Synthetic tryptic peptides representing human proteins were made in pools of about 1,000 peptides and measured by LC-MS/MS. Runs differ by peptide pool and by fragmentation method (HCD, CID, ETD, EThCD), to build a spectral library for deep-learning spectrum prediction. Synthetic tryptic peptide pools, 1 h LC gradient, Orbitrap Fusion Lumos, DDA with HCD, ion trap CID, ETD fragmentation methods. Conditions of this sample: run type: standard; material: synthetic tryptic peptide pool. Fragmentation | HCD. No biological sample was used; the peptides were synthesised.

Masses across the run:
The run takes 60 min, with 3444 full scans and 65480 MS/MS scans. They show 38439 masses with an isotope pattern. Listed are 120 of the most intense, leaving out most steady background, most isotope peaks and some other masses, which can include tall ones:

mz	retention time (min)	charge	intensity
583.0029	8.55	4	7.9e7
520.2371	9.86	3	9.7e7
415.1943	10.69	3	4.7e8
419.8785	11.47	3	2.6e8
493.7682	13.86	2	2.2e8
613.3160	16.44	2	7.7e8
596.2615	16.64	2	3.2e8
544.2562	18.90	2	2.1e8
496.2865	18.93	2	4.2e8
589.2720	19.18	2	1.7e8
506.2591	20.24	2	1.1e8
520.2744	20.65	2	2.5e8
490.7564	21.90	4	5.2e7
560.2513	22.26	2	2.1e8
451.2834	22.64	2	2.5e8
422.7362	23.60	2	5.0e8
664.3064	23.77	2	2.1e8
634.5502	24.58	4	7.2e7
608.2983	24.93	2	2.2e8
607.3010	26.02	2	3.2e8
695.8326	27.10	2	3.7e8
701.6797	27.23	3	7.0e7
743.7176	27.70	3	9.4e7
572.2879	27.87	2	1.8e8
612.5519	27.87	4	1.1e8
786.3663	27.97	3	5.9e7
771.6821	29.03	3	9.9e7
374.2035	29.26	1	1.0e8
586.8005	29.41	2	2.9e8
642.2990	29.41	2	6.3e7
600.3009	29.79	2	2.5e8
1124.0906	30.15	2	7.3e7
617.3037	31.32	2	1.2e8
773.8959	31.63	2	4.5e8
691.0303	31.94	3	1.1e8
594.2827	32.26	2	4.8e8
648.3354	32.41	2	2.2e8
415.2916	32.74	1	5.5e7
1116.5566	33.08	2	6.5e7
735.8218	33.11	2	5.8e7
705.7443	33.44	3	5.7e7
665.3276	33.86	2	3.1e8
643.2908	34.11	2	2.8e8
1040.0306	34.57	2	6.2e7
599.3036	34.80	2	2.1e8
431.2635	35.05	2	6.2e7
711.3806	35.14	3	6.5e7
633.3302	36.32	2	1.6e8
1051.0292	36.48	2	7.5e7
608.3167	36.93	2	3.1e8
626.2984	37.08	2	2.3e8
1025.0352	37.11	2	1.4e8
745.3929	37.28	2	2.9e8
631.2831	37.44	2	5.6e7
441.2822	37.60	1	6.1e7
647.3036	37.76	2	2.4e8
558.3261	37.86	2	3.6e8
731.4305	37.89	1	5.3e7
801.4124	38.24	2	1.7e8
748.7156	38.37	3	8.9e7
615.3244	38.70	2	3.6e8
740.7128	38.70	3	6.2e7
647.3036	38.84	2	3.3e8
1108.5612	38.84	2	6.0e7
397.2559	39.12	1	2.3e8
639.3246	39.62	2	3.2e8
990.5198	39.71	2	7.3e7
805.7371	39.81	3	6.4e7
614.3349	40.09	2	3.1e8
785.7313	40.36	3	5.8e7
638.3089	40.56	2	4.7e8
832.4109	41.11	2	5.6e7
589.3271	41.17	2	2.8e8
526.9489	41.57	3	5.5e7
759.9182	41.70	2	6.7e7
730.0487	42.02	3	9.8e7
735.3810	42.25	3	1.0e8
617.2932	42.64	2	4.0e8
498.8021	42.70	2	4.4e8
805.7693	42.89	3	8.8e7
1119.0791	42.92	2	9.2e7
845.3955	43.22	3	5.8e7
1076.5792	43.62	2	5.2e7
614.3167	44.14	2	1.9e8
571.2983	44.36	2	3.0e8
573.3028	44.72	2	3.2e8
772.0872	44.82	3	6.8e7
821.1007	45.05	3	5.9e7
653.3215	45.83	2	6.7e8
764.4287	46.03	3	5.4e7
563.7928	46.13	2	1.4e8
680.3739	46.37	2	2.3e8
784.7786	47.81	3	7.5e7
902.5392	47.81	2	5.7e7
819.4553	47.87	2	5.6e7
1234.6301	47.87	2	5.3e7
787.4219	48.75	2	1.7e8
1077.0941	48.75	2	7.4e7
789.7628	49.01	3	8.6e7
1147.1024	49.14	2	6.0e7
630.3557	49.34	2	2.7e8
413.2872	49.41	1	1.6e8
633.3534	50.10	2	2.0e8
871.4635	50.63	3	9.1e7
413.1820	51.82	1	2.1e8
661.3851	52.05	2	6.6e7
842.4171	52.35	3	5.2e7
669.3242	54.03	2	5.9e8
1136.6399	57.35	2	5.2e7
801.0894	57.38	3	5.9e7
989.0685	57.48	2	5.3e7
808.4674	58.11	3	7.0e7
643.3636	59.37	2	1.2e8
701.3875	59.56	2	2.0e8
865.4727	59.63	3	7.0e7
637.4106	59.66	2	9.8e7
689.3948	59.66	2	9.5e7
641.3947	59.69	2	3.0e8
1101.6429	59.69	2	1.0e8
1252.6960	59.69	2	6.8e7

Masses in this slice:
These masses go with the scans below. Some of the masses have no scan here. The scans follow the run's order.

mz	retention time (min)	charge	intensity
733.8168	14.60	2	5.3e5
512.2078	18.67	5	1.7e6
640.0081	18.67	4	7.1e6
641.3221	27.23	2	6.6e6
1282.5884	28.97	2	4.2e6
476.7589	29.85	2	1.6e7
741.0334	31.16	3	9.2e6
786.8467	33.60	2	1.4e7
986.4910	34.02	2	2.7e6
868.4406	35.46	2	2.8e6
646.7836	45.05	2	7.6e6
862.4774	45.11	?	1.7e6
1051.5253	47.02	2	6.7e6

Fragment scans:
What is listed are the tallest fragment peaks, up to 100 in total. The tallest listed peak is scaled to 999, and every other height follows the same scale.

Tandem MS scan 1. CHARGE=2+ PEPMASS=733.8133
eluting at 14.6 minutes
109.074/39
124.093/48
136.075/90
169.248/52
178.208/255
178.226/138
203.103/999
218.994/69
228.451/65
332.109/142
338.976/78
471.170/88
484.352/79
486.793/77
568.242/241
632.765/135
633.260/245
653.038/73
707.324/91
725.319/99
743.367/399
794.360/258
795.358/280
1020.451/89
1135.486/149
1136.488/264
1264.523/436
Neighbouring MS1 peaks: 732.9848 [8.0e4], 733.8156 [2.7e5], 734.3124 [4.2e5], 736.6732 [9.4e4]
Marked peaks:
m/z 203.103: y2 +PS
m/z 707.324: b5
m/z 794.360: b6 +S
m/z 1020.451: b8 +PE
m/z 1135.486: b9 +D
m/z 568.242: b9^2
m/z 1264.523: b10 +E
m/z 632.765: b10^2
m/z 471.170: PEDE internal
m/z 136.075: imm Y
Leading candidate: YSRHYSPEDEPS, probability 90%

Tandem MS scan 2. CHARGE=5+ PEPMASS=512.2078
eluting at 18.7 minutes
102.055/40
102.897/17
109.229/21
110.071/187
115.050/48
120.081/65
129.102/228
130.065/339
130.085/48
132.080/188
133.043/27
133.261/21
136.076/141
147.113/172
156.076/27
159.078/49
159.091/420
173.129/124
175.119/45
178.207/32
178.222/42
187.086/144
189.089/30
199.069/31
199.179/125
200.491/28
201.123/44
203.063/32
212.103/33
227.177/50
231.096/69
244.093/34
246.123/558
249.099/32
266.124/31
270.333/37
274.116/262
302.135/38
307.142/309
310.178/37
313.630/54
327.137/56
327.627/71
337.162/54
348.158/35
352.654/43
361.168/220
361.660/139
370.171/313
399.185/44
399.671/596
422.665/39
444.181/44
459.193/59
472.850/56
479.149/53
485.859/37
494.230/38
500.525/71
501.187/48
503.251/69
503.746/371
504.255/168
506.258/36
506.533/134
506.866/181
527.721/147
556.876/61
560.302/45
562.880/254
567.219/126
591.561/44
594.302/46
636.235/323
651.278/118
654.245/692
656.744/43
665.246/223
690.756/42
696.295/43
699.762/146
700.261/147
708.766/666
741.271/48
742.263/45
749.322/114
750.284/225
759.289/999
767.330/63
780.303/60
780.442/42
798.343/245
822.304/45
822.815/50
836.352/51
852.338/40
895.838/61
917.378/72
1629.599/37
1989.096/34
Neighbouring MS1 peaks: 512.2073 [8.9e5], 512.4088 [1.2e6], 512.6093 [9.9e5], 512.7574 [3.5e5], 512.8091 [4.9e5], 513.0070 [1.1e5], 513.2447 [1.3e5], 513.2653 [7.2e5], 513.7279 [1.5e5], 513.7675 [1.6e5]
Marked peaks:
m/z 147.113: y1 +K
m/z 307.142: y2 +C[Carbamidomethyl]
m/z 651.278: y5 +SQE
m/z 917.378: y7 +HE
m/z 459.193: y7^2
m/z 527.721: y8^2 +H
m/z 665.246: y10^2 +C[Carbamidomethyl]D
m/z 708.766: y11^2 +S
m/z 472.850: y11^3
m/z 759.289: y12^2 +T
m/z 506.533: y12^3
m/z 852.338: y13^2 +W
m/z 895.838: y14^2 +S
m/z 337.162: b3 +AQH
m/z 567.219: b5 +DD
m/z 654.245: b6 +S
m/z 327.627: b6^2
m/z 767.330: b7 +L
m/z 129.102: y1-H2O
m/z 130.085: y1-NH3
m/z 274.116: y4-NH3^2
m/z 656.744: y10-NH3^2
m/z 699.762: y11-H2O^2
m/z 700.261: y11-NH3^2
m/z 749.322: b7-H2O
m/z 836.352: b8-H2O
m/z 173.129: SL-CO internal
m/z 189.089: TS internal
m/z 201.123: SL internal
m/z 203.063: DS internal
m/z 266.124: QH internal
m/z 102.055: imm E
m/z 110.071: imm H
m/z 133.043: imm C(cam)
m/z 159.091: imm W
m/z 506.866: y12^3 isotope
Leading candidate: AQHDDSLSWTSC[Carbamidomethyl]DHHESQEC[Carbamidomethyl]K, probability 99%

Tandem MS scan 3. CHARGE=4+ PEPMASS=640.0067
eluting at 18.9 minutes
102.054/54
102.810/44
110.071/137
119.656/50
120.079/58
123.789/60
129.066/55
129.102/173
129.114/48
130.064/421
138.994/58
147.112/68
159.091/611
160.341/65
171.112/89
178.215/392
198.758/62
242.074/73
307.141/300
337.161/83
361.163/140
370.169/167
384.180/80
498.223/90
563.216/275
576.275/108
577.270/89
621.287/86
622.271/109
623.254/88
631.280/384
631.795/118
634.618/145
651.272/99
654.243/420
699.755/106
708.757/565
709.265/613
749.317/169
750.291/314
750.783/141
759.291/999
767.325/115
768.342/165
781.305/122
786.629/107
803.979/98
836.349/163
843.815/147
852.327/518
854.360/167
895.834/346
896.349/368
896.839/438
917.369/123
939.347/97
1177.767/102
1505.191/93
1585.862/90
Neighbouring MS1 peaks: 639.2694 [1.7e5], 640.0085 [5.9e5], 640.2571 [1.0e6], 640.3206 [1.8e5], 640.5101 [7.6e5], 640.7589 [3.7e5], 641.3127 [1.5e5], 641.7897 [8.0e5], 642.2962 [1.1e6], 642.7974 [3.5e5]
The same neutral mass as scan 2, at another charge and at about the same time. Recurring here: scan 2's y1, y2, y5, y7, y11^2, y12^2, y13^2 and y14^2.
Marked peaks:
m/z 147.112: y1 +K
m/z 307.141: y2 +C[Carbamidomethyl]
m/z 651.272: y5 +SQE
m/z 917.369: y7 +HE
m/z 708.757: y11^2
m/z 759.291: y12^2 +T
m/z 852.327: y13^2 +W
m/z 895.834: y14^2 +S
m/z 786.629: y19^3
m/z 337.161: b3 +AQH
m/z 654.243: b6 +DDS
m/z 767.325: b7 +L
m/z 854.360: b8 +S
m/z 129.102: y1-H2O
m/z 699.755: y11-H2O^2
m/z 750.783: y12-NH3^2
m/z 843.815: y13-NH3^2
m/z 749.317: b7-H2O
m/z 750.291: b7-NH3
m/z 836.349: b8-H2O
m/z 102.054: imm E
m/z 110.071: imm H
m/z 159.091: imm W
m/z 709.265: y11^2 isotope
m/z 896.349: y14^2 isotope
m/z 896.839: y14^2 2nd isotope
Leading candidate: AQHDDSLSWTSC[Carbamidomethyl]DHHESQEC[Carbamidomethyl]K, probability 99%

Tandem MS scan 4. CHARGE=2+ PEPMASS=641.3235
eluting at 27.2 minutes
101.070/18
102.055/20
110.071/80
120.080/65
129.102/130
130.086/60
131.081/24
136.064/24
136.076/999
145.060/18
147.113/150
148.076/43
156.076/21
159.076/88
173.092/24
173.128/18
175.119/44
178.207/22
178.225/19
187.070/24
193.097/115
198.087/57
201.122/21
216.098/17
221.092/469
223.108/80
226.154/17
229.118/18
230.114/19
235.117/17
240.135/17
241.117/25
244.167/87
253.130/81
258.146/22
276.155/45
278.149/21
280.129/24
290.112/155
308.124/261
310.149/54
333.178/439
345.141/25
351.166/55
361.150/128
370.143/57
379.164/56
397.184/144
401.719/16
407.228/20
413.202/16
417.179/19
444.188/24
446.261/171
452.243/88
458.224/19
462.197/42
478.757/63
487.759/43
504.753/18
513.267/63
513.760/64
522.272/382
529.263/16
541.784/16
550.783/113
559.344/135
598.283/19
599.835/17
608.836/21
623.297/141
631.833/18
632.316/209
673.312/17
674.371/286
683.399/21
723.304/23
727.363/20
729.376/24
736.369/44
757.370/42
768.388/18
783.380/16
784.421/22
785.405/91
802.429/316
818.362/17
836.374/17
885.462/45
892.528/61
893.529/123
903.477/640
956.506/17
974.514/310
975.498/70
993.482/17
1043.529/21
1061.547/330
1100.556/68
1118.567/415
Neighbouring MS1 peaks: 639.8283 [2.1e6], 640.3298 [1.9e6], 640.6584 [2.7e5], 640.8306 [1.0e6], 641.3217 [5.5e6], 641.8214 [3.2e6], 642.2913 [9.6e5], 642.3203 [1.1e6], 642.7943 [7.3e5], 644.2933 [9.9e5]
Marked peaks:
m/z 147.113: y1 +K
m/z 276.155: y2 +E
m/z 333.178: y3 +G
m/z 446.261: y4 +I
m/z 559.344: y5 +L
m/z 674.371: y6 +D
m/z 802.429: y7 +Q
m/z 401.719: y7^2
m/z 903.477: y8 +T
m/z 452.243: y8^2
m/z 974.514: y9 +A
m/z 487.759: y9^2
m/z 1061.547: y10 +S
m/z 1118.567: y11 +G
m/z 221.092: b2 +YG
m/z 308.124: b3 +S
m/z 379.164: b4 +A
m/z 836.374: b8
m/z 129.102: y1-H2O
m/z 130.086: y1-NH3
m/z 258.146: y2-H2O
m/z 784.421: y7-H2O
m/z 785.405: y7-NH3
m/z 885.462: y8-H2O
m/z 956.506: y9-H2O
m/z 478.757: y9-H2O^2
m/z 1043.529: y10-H2O
m/z 522.272: y10-H2O^2
m/z 1100.556: y11-H2O
m/z 550.783: y11-H2O^2
m/z 290.112: b3-H2O
m/z 361.150: b4-H2O
m/z 462.197: b5-H2O
m/z 818.362: b8-H2O
m/z 193.097: a2
m/z 280.129: a3
m/z 351.166: a4
m/z 632.316: prec-H2O^2
m/z 131.081: SA-CO internal
m/z 145.060: GS internal
m/z 159.076: SA internal
m/z 173.092: AT internal
m/z 187.070: GE internal
m/z 198.087: GSA-H2O internal
m/z 201.122: DL-CO internal
m/z 216.098: GSA internal
m/z 229.118: DL internal
m/z 230.114: TQ internal
m/z 345.141: TQD internal
m/z 458.224: TQDL internal
m/z 101.070: imm Q
m/z 102.055: imm E
m/z 136.076: imm Y
Leading candidate: YGSATQDLIGEK, probability 90%

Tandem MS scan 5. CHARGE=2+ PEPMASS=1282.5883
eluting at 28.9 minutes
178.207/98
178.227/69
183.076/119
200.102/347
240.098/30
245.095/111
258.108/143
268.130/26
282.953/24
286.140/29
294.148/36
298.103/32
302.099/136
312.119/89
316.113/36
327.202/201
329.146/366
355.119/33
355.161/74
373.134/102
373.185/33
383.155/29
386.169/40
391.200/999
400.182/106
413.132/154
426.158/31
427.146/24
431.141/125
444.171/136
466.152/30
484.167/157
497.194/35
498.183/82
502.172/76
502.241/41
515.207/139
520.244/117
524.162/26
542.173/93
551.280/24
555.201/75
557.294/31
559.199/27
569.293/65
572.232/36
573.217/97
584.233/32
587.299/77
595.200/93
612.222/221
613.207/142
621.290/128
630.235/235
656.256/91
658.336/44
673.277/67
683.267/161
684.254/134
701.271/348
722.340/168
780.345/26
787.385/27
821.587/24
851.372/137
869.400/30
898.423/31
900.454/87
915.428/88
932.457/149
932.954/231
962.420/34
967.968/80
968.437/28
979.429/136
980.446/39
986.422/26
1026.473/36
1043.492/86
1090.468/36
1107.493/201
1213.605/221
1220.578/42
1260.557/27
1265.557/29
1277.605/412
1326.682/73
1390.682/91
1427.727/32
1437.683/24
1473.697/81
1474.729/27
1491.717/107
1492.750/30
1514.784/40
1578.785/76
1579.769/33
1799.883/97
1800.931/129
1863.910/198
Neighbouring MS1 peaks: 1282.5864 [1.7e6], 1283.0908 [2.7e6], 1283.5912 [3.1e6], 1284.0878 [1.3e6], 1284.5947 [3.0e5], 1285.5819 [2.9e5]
Marked peaks:
m/z 294.148: y2 +M[Oxidation]K
m/z 391.200: y3 +P
m/z 520.244: y4 +E
m/z 621.290: y5 +T
m/z 722.340: y6 +T
m/z 851.372: y7 +E
m/z 979.429: y8 +Q
m/z 1107.493: y9 +Q
m/z 1220.578: y10 +L
m/z 1277.605: y11 +G
m/z 1390.682: y12 +L
m/z 1491.717: y13 +T
m/z 1578.785: y14 +S
m/z 1863.910: y17 +PST
m/z 932.457: y17^2
m/z 967.968: y18^2 +A
m/z 200.102: b2 +AQ
m/z 329.146: b3 +E
m/z 400.182: b4 +A
m/z 515.207: b5 +D
m/z 630.235: b6 +D
m/z 701.271: b7 +A
m/z 327.202: y3-CH4SO
m/z 373.185: y3-H2O
m/z 502.241: y4-H2O
m/z 557.294: y5-CH4SO
m/z 658.336: y6-CH4SO
m/z 787.385: y7-CH4SO
m/z 915.428: y8-CH4SO
m/z 962.420: y8-NH3
m/z 1043.492: y9-CH4SO
m/z 1090.468: y9-NH3
m/z 1213.605: y11-CH4SO
m/z 1260.557: y11-NH3
m/z 1326.682: y12-CH4SO
m/z 1427.727: y13-CH4SO
m/z 1473.697: y13-H2O
m/z 1474.729: y13-NH3
m/z 1514.784: y14-CH4SO
m/z 1799.883: y17-CH4SO
m/z 900.454: y17-CH4SO^2
m/z 183.076: b2-NH3
m/z 312.119: b3-NH3
m/z 383.155: b4-NH3
m/z 497.194: b5-H2O
m/z 498.183: b5-NH3
m/z 612.222: b6-H2O
m/z 613.207: b6-NH3
m/z 683.267: b7-H2O
m/z 684.254: b7-NH3
m/z 673.277: a7
m/z 240.098: QE-H2O internal
m/z 245.095: PM[Oxidation] internal
m/z 258.108: QE internal
m/z 268.130: PST-H2O internal
m/z 286.140: PST internal
m/z 298.103: EAD-H2O internal
m/z 302.099: ADD internal
m/z 316.113: EAD internal
m/z 373.134: ADDA internal
m/z 386.169: QQE internal
m/z 431.141: EADD internal
m/z 444.171: QEAD internal
m/z 587.299: PSTSTL internal
m/z 932.954: y17^2 isotope
m/z 980.446: y8 isotope
m/z 1579.769: y14 isotope
Leading candidate: AQEADDAPSTSTLGLQQETTEPM[Oxidation]K, probability 99%

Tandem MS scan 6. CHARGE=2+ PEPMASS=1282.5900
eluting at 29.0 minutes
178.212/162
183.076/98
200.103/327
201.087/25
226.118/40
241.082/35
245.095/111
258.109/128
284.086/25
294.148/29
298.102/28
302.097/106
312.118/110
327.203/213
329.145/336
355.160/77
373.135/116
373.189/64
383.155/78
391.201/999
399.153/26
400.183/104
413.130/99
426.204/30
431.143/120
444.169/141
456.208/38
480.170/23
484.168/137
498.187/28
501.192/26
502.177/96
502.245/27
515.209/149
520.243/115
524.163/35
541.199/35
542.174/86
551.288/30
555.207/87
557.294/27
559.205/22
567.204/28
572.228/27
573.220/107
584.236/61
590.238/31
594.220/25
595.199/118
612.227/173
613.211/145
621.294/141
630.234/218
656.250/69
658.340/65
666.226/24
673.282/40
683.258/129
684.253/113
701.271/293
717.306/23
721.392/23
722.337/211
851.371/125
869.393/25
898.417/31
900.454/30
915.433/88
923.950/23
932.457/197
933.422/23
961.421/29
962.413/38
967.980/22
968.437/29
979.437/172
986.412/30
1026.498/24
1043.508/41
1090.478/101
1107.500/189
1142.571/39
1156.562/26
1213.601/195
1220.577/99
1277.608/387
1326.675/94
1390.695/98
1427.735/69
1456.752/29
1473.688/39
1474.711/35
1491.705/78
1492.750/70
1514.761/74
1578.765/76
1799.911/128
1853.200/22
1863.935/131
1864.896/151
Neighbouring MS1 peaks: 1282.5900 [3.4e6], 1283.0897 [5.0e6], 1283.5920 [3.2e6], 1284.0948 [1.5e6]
The same precursor as scan 5 and at about the same time. Recurring here: scan 5's y8, y9, y10, y11, y12, y14, y17^2 and y18^2.
Marked peaks:
m/z 294.148: y2 +M[Oxidation]K
m/z 391.201: y3 +P
m/z 520.243: y4 +E
m/z 621.294: y5 +T
m/z 722.337: y6 +T
m/z 851.371: y7 +E
m/z 979.437: y8 +Q
m/z 1107.500: y9 +Q
m/z 1220.577: y10 +L
m/z 1277.608: y11 +G
m/z 1390.695: y12 +L
m/z 1578.765: y14 +ST
m/z 932.457: y17^2 +PST
m/z 967.980: y18^2 +A
m/z 200.103: b2 +AQ
m/z 329.145: b3 +E
m/z 400.183: b4 +A
m/z 515.209: b5 +D
m/z 630.234: b6 +D
m/z 701.271: b7 +A
m/z 986.412: b10 +PST
m/z 327.203: y3-CH4SO
m/z 373.189: y3-H2O
m/z 557.294: y5-CH4SO
m/z 658.340: y6-CH4SO
m/z 915.433: y8-CH4SO
m/z 961.421: y8-H2O
m/z 962.413: y8-NH3
m/z 1043.508: y9-CH4SO
m/z 1090.478: y9-NH3
m/z 1213.601: y11-CH4SO
m/z 1326.675: y12-CH4SO
m/z 1427.735: y13-CH4SO
m/z 1474.711: y13-NH3
m/z 1514.761: y14-CH4SO
m/z 1799.911: y17-CH4SO
m/z 900.454: y17-CH4SO^2
m/z 923.950: y17-NH3^2
m/z 183.076: b2-NH3
m/z 312.118: b3-NH3
m/z 383.155: b4-NH3
m/z 498.187: b5-NH3
m/z 612.227: b6-H2O
m/z 613.211: b6-NH3
m/z 683.258: b7-H2O
m/z 684.253: b7-NH3
m/z 673.282: a7
m/z 201.087: EA internal
m/z 245.095: PM[Oxidation] internal
m/z 258.109: QE internal
m/z 302.097: ADD internal
m/z 373.135: ADDA internal
m/z 399.153: DDAP internal
m/z 431.143: EADD internal
m/z 444.169: QEAD internal
Leading candidate: AQEADDAPSTSTLGLQQETTEPM[Oxidation]K, probability 99%

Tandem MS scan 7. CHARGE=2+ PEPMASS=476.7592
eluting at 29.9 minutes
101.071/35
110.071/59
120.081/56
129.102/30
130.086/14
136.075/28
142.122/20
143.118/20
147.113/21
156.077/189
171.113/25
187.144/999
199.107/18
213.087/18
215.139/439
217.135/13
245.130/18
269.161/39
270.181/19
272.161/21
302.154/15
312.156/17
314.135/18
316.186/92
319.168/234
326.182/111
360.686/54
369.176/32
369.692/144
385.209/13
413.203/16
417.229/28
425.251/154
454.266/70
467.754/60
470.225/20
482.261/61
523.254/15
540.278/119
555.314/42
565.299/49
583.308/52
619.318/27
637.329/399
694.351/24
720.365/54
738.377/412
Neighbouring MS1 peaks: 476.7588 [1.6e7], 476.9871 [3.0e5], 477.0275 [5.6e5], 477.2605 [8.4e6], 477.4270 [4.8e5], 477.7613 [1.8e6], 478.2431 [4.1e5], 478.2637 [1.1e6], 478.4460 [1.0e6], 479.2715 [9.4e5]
Marked peaks:
m/z 156.077: y1 +H
m/z 269.161: y2 +L
m/z 326.182: y3 +G
m/z 425.251: y4 +V
m/z 540.278: y5 +D
m/z 637.329: y6 +P
m/z 319.168: y6^2
m/z 738.377: y7 +T
m/z 369.692: y7^2
m/z 215.139: b2 +TI
m/z 316.186: b3 +T
m/z 619.318: y6-H2O
m/z 720.365: y7-H2O
m/z 360.686: y7-H2O^2
m/z 417.229: y8-H2O^2
m/z 187.144: a2
m/z 467.754: prec-H2O^2
m/z 143.118: GL-CO internal
m/z 171.113: GL internal
m/z 199.107: TP internal
m/z 213.087: PD internal
m/z 270.181: VGL internal
m/z 312.156: PDV internal
m/z 314.135: TPD internal
m/z 369.176: PDVG internal
m/z 385.209: DVGL internal
m/z 413.203: TPDV internal
m/z 482.261: PDVGL internal
m/z 110.071: imm H
Leading candidate: TITPDVGLH, probability 99%

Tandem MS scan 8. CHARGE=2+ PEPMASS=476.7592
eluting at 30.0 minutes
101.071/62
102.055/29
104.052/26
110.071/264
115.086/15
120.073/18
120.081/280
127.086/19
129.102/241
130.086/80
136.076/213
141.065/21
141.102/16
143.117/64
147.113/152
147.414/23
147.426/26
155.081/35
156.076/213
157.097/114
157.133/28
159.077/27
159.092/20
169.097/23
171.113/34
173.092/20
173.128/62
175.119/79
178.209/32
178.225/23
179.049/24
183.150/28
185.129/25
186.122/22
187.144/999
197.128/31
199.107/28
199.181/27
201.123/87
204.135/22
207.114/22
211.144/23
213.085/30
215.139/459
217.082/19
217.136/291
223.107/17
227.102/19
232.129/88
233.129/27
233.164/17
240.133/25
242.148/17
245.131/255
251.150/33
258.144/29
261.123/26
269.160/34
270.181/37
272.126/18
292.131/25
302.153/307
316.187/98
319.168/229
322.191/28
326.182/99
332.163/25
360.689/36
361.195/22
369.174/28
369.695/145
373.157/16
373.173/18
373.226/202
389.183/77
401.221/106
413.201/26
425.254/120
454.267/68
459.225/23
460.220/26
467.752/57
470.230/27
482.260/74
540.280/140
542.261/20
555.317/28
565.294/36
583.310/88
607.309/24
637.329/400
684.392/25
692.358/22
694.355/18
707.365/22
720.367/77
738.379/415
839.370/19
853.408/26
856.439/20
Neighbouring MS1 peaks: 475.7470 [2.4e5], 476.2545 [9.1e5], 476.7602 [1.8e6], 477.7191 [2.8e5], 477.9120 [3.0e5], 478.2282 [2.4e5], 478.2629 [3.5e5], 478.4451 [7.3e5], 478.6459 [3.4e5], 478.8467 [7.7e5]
The same precursor as scan 7 and at about the same time. Recurring here: that scan's y2, y3, y4, y5, y6, y6^2, y7 and y7^2.
Marked peaks:
m/z 156.076: y1 +H
m/z 269.160: y2 +L
m/z 326.182: y3 +G
m/z 425.254: y4 +V
m/z 540.280: y5 +D
m/z 637.329: y6 +P
m/z 319.168: y6^2
m/z 738.379: y7 +T
m/z 369.695: y7^2
m/z 215.139: b2 +TI
m/z 316.187: b3 +T
m/z 251.150: y2-H2O
m/z 720.367: y7-H2O
m/z 360.689: y7-H2O^2
m/z 197.128: b2-H2O
m/z 187.144: a2
m/z 467.752: prec-H2O^2
m/z 129.102: VG-CO internal
m/z 143.117: GL-CO internal
m/z 157.097: VG internal
m/z 171.113: GL internal
m/z 199.107: TP internal
m/z 213.085: PD internal
m/z 270.181: VGL internal
m/z 272.126: DVG internal
m/z 369.174: PDVG internal
m/z 413.201: TPDV internal
m/z 482.260: PDVGL internal
m/z 110.071: imm H
m/z 361.195: y7-H2O^2 isotope
Leading candidate: TITPDVGLH, probability 99%

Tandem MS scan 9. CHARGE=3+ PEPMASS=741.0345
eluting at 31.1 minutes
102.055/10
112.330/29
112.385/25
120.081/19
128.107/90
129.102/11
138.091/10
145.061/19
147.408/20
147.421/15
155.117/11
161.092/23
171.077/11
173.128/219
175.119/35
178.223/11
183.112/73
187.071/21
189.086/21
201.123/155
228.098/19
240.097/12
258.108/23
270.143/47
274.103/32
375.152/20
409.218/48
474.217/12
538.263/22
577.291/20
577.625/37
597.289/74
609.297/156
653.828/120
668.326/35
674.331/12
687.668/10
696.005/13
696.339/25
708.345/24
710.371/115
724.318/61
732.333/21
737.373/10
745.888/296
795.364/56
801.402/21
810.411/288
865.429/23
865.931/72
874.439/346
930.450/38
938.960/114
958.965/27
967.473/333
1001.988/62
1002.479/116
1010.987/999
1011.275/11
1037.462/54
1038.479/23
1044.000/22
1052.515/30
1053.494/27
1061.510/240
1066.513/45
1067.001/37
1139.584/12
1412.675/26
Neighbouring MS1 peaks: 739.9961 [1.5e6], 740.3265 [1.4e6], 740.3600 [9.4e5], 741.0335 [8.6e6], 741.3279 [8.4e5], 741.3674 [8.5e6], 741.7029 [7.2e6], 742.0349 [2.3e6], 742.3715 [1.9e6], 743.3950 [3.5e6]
Marked peaks:
m/z 175.119: y1 +R
m/z 409.218: y3 +SF
m/z 538.263: y4 +E
m/z 609.297: y5 +A
m/z 724.318: y6 +D
m/z 795.364: y7 +A
m/z 1037.462: y10 +GNA
m/z 597.289: y11^2 +R
m/z 653.828: y12^2 +L
m/z 710.371: y13^2 +I
m/z 745.888: y14^2 +A
m/z 810.411: y15^2 +E
m/z 874.439: y16^2 +Q
m/z 938.960: y17^2 +E
m/z 967.473: y18^2 +G
m/z 1010.987: y19^2 +S
m/z 674.331: y19^3
m/z 1061.510: y20^2 +T
m/z 201.123: b2 +VT
m/z 474.217: b5 +SGE
m/z 737.373: y14-NH3^2
m/z 801.402: y15-H2O^2
m/z 865.429: y16-H2O^2
m/z 865.931: y16-NH3^2
m/z 930.450: y17-NH3^2
m/z 958.965: y18-NH3^2
m/z 1001.988: y19-H2O^2
m/z 1002.479: y19-NH3^2
m/z 1052.515: y20-H2O^2
m/z 183.112: b2-H2O
m/z 270.143: b3-H2O
m/z 173.128: a2
m/z 145.061: SG internal
m/z 161.092: TS-CO internal
m/z 171.077: TS-H2O internal
m/z 187.071: GE internal
m/z 189.086: TS internal
m/z 240.097: EQ-H2O internal
m/z 258.108: EQ internal
m/z 274.103: SGE internal
m/z 375.152: TSGE internal
m/z 102.055: imm E
m/z 120.081: imm F
m/z 1038.479: y10 isotope
Leading candidate: VTSGEQEAILRGNAADAESFR, probability 99%

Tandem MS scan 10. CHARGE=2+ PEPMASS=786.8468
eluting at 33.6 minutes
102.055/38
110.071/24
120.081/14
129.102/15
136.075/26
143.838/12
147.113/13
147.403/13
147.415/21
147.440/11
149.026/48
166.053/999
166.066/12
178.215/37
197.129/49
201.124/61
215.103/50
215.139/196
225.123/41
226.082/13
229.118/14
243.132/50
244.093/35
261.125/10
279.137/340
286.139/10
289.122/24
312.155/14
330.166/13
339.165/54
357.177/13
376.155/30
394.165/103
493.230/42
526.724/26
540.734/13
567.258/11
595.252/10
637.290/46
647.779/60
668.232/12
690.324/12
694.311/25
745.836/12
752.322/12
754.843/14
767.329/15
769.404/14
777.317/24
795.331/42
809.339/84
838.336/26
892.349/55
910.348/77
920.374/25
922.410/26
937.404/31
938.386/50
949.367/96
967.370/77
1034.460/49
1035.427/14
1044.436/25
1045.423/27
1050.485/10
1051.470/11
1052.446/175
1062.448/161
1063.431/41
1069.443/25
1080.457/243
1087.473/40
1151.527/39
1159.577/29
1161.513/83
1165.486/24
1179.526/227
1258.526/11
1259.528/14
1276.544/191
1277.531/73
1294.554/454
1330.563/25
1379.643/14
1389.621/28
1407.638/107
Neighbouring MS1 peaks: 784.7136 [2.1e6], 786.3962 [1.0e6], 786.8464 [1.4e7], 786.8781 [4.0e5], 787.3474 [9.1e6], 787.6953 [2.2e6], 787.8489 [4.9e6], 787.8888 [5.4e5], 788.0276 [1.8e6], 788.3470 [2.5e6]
Marked peaks:
m/z 166.053: y1 +M[Oxidation]
m/z 279.137: y2 +I
m/z 394.165: y3 +D
m/z 493.230: y4 +V
m/z 1087.473: y10
m/z 1330.563: y12 +NE
m/z 243.132: b2 +EL
m/z 357.177: b3 +N
m/z 795.331: b7
m/z 910.348: b8 +D
m/z 967.370: b9 +G
m/z 1080.457: b10 +L
m/z 540.734: b10^2
m/z 1179.526: b11 +V
m/z 1294.554: b12 +D
m/z 647.779: b12^2
m/z 1407.638: b13 +I
m/z 261.125: y2-H2O
m/z 330.166: y3-CH4SO
m/z 376.155: y3-H2O
m/z 225.123: b2-H2O
m/z 339.165: b3-H2O
m/z 777.317: b7-H2O
m/z 892.349: b8-H2O
m/z 949.367: b9-H2O
m/z 1062.448: b10-H2O
m/z 1063.431: b10-NH3
m/z 1161.513: b11-H2O
m/z 1276.544: b12-H2O
m/z 1277.531: b12-NH3
m/z 1389.621: b13-H2O
m/z 102.055: a1
m/z 215.139: a2
m/z 767.329: a7
m/z 1151.527: a11
m/z 1379.643: a13
m/z 754.843: prec-CH4SO^2
m/z 201.124: DI-CO internal
m/z 215.103: VD internal
m/z 226.082: NE-H2O internal
m/z 229.118: DI internal
m/z 244.093: NE internal
m/z 286.139: DGL internal
m/z 110.071: imm H
Leading candidate: ELNEGDHDGLVDIM[Oxidation], probability 99%

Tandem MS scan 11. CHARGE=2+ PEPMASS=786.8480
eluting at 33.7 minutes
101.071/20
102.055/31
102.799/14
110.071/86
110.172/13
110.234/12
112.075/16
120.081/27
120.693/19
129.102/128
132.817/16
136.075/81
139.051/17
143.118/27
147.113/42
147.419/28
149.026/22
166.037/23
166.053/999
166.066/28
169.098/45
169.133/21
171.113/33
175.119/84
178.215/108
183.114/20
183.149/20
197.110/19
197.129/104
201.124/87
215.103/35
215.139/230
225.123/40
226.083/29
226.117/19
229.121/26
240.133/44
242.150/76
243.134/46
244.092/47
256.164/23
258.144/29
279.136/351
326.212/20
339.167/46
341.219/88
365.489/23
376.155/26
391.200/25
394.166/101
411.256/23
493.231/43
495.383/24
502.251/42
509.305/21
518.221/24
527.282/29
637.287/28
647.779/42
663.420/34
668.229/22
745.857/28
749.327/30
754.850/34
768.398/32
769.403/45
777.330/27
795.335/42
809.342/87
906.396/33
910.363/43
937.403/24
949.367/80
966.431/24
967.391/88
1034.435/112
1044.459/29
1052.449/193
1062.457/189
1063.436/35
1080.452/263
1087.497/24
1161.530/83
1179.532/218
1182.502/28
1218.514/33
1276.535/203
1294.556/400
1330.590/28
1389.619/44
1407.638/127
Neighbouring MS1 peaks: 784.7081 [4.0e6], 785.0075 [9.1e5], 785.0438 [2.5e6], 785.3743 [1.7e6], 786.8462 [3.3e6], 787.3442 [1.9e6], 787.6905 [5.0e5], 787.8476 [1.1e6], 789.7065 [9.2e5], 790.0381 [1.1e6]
The same precursor as scan 10 and at about the same time. Recurring here: scan 10's b12^2, b13, y1, y2, y3, y4, y10 and y12.
Marked peaks:
m/z 166.053: y1 +M[Oxidation]
m/z 279.136: y2 +I
m/z 394.166: y3 +D
m/z 493.231: y4 +V
m/z 1087.497: y10
m/z 1330.590: y12 +NE
m/z 243.134: b2 +EL
m/z 795.335: b7
m/z 910.363: b8 +D
m/z 967.391: b9 +G
m/z 1080.452: b10 +L
m/z 1179.532: b11 +V
m/z 1294.556: b12 +D
m/z 647.779: b12^2
m/z 1407.638: b13 +I
m/z 376.155: y3-H2O
m/z 225.123: b2-H2O
m/z 339.167: b3-H2O
m/z 777.330: b7-H2O
m/z 949.367: b9-H2O
m/z 1062.457: b10-H2O
m/z 1063.436: b10-NH3
m/z 1161.530: b11-H2O
m/z 1276.535: b12-H2O
m/z 1389.619: b13-H2O
m/z 102.055: a1
m/z 215.139: a2
m/z 754.850: prec-CH4SO^2
m/z 143.118: GL-CO internal
m/z 171.113: GL internal
m/z 201.124: DI-CO internal
m/z 215.103: VD internal
m/z 226.083: NE-H2O internal
m/z 229.121: DI internal
m/z 244.092: NE internal
m/z 110.071: imm H
Leading candidate: ELNEGDHDGLVDIM[Oxidation], probability 99%

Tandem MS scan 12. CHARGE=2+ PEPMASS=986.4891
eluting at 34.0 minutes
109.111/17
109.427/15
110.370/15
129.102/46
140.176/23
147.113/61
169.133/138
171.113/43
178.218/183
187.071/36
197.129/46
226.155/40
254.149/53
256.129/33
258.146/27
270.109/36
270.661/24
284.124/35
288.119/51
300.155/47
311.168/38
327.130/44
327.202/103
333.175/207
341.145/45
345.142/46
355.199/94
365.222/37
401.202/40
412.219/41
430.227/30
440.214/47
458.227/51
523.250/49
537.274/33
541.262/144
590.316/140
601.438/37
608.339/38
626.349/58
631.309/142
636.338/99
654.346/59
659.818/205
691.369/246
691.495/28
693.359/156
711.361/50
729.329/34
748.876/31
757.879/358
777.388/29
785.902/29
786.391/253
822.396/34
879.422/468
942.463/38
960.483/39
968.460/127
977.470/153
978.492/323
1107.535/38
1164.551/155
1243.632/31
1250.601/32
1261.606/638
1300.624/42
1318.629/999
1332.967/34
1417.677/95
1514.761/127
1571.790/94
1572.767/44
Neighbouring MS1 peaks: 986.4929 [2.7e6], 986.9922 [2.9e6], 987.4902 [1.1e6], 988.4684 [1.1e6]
Marked peaks:
m/z 147.113: y1 +K
m/z 333.175: y3 +GE
m/z 590.316: y6 +GSI
m/z 691.369: y7 +T
m/z 822.396: y8 +M
m/z 879.422: y9 +G
m/z 978.492: y10 +V
m/z 1107.535: y11 +E
m/z 1164.551: y12 +G
m/z 1261.606: y13 +P
m/z 631.309: y13^2
m/z 1318.629: y14 +G
m/z 659.818: y14^2
m/z 187.071: b2 +GE
m/z 288.119: b3 +T
m/z 345.142: b4 +G
m/z 541.262: b6 +PV
m/z 654.346: b7 +L
m/z 711.361: b8 +G
m/z 129.102: y1-H2O
m/z 258.146: y2-H2O
m/z 960.483: y10-H2O
m/z 1300.624: y14-H2O
m/z 270.109: b3-H2O
m/z 327.130: b4-H2O
m/z 523.250: b6-H2O
m/z 636.338: b7-H2O
m/z 693.359: b8-H2O
m/z 626.349: a7
m/z 977.470: prec-H2O^2
m/z 169.133: PV-CO internal
m/z 171.113: LG internal
m/z 197.129: PV internal
m/z 254.149: GPV internal
m/z 256.129: TGP internal
m/z 284.124: PGE internal
m/z 300.155: IGE internal
m/z 341.145: GPGE internal
m/z 355.199: TGPV internal
m/z 440.214: PGEVG internal
Leading candidate: GETGPVLGPGEVGMTGSIGEK, probability 75%

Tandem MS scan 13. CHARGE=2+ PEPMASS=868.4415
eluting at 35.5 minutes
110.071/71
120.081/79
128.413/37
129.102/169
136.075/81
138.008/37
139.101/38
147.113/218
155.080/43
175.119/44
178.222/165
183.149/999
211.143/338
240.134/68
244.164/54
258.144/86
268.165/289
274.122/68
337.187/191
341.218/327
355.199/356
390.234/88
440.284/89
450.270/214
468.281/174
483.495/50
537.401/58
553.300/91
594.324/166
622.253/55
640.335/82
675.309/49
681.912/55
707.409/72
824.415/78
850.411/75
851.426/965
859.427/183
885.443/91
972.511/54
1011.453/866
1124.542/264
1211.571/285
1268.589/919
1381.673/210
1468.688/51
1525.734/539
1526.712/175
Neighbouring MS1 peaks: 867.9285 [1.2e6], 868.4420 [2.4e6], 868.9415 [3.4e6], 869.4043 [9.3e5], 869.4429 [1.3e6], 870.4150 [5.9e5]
Marked peaks:
m/z 147.113: y1 +K
m/z 390.234: y4 +GSV
m/z 553.300: y5 +Y
m/z 640.335: y6 +S
m/z 851.426: y8 +PN
m/z 1011.453: y9 +C[Carbamidomethyl]
m/z 1124.542: y10 +I
m/z 1211.571: y11 +S
m/z 1268.589: y12 +G
m/z 1381.673: y13 +L
m/z 1468.688: y14 +S
m/z 1525.734: y15 +G
m/z 211.143: b2 +PI
m/z 268.165: b3 +G
m/z 355.199: b4 +S
m/z 468.281: b5 +L
m/z 885.443: b9
m/z 129.102: y1-H2O
m/z 337.187: b4-H2O
m/z 450.270: b5-H2O
m/z 594.324: b7-H2O
m/z 707.409: b8-H2O
m/z 183.149: a2
m/z 440.284: a5
m/z 859.427: prec-H2O^2
m/z 240.134: IGS-H2O internal
m/z 258.144: IGS internal
m/z 274.122: IC[Carbamidomethyl] internal
m/z 136.075: imm Y
m/z 1526.712: y15 isotope
Leading candidate: PIGSLGSIC[Carbamidomethyl]PNSYGSVK, probability 99%

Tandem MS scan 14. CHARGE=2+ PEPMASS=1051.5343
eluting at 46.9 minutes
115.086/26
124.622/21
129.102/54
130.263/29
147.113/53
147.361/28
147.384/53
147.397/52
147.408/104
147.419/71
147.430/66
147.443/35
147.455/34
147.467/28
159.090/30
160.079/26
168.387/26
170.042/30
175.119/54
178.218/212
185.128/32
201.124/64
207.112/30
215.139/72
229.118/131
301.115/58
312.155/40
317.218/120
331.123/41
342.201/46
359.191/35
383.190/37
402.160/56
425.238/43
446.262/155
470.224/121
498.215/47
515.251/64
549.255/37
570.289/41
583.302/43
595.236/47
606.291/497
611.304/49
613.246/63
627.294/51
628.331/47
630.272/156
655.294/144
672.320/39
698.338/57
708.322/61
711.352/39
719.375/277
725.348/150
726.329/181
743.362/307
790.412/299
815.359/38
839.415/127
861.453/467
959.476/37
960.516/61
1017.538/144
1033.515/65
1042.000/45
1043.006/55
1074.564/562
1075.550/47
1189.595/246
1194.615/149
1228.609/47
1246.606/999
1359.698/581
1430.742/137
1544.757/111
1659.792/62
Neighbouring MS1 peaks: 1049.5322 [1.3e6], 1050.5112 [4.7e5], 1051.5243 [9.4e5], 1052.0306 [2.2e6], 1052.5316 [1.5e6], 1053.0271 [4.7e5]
Marked peaks:
m/z 147.113: y1 +K
m/z 317.218: y3 +GL
m/z 446.262: y4 +E
m/z 606.291: y5 +C[Carbamidomethyl]
m/z 719.375: y6 +L
m/z 790.412: y7 +A
m/z 861.453: y8 +A
m/z 960.516: y9 +V
m/z 1017.538: y10 +G
m/z 1074.564: y11 +G
m/z 1189.595: y12 +D
m/z 1246.606: y13 +G
m/z 1359.698: y14 +L
m/z 1430.742: y15 +A
m/z 1544.757: y16 +N
m/z 1659.792: y17 +D
m/z 229.118: b2 +LD
m/z 342.201: b3 +L
m/z 672.320: b6 +TDN
m/z 743.362: b7 +A
m/z 129.102: y1-H2O
m/z 1228.609: y13-H2O
m/z 425.238: b4-H2O
m/z 655.294: b6-NH3
m/z 725.348: b7-H2O
m/z 726.329: b7-NH3
m/z 839.415: b8-NH3
m/z 201.124: a2
m/z 1043.006: prec-NH3^2
m/z 185.128: AL internal
m/z 215.139: LT internal
m/z 301.115: DNA internal
m/z 331.123: TDN internal
m/z 402.160: TDNA internal
m/z 1075.550: y11 isotope
Leading candidate: LDLTDNALGDGGVAALC[Carbamidomethyl]EGLK, probability 90%

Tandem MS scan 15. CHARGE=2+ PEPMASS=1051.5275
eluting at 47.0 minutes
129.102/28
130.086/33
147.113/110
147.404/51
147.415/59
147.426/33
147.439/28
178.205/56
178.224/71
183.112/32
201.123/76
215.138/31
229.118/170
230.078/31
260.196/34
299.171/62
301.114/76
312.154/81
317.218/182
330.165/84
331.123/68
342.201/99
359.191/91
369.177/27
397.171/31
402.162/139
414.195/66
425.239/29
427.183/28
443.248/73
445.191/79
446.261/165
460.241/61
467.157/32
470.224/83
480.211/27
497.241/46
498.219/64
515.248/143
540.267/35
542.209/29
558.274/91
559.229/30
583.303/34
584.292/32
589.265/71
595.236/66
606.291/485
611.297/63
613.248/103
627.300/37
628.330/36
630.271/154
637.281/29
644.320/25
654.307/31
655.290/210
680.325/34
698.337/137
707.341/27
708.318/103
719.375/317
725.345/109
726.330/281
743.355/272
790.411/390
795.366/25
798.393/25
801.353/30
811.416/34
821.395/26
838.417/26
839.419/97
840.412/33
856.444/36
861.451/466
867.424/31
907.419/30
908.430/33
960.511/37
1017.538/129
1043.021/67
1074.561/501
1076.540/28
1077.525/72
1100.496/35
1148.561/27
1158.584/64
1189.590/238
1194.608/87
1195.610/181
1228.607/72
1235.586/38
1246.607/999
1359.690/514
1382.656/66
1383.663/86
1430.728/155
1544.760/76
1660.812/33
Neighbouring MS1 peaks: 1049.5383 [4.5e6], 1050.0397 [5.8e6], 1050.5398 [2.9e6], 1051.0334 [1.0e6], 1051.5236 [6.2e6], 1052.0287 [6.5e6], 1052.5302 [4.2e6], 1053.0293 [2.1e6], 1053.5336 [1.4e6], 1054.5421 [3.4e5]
The same precursor as scan 14 and at about the same time. Recurring here: scan 14's y9, y10, y11, y12, y13, y14, y15 and y16.
Marked peaks:
m/z 147.113: y1 +K
m/z 260.196: y2 +L
m/z 317.218: y3 +G
m/z 446.261: y4 +E
m/z 606.291: y5 +C[Carbamidomethyl]
m/z 719.375: y6 +L
m/z 790.411: y7 +A
m/z 861.451: y8 +A
m/z 960.511: y9 +V
m/z 1017.538: y10 +G
m/z 1074.561: y11 +G
m/z 1189.590: y12 +D
m/z 1246.607: y13 +G
m/z 1359.690: y14 +L
m/z 1430.728: y15 +A
m/z 1544.760: y16 +N
m/z 229.118: b2 +LD
m/z 342.201: b3 +L
m/z 443.248: b4 +T
m/z 558.274: b5 +D
m/z 743.355: b7 +NA
m/z 856.444: b8 +L
m/z 1383.663: b15
m/z 129.102: y1-H2O
m/z 130.086: y1-NH3
m/z 589.265: y5-NH3
m/z 1228.607: y13-H2O
m/z 821.395: y17-H2O^2
m/z 425.239: b4-H2O
m/z 540.267: b5-H2O
m/z 654.307: b6-H2O
m/z 655.290: b6-NH3
m/z 725.345: b7-H2O
m/z 726.330: b7-NH3
m/z 839.419: b8-NH3
m/z 201.123: a2
m/z 1043.021: prec-NH3^2
m/z 215.138: LT internal
m/z 230.078: DN internal
m/z 299.171: NAL internal
m/z 301.114: DNA internal
m/z 312.154: DLT-H2O internal
m/z 330.165: DLT internal
m/z 331.123: TDN internal
m/z 402.162: TDNA internal
m/z 414.195: DNAL internal
m/z 445.191: DLTD internal
m/z 840.412: b8-NH3 isotope
Leading candidate: LDLTDNALGDGGVAALC[Carbamidomethyl]EGLK, probability 99%

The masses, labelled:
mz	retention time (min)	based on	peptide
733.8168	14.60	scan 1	YSRHYSPEDEPS
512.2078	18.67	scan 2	AQHDDSLSWTSC[Carbamidomethyl]DHHESQEC[Carbamidomethyl]K
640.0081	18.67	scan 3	AQHDDSLSWTSC[Carbamidomethyl]DHHESQEC[Carbamidomethyl]K
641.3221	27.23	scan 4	YGSATQDLIGEK
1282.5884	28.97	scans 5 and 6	AQEADDAPSTSTLGLQQETTEPM[Oxidation]K
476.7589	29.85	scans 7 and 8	TITPDVGLH
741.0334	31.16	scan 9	VTSGEQEAILRGNAADAESFR
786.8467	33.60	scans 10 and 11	ELNEGDHDGLVDIM[Oxidation]
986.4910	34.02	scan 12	GETGPVLGPGEVGMTGSIGEK (uncertain)
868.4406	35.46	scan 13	PIGSLGSIC[Carbamidomethyl]PNSYGSVK
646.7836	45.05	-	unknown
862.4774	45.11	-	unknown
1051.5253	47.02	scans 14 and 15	LDLTDNALGDGGVAALC[Carbamidomethyl]EGLK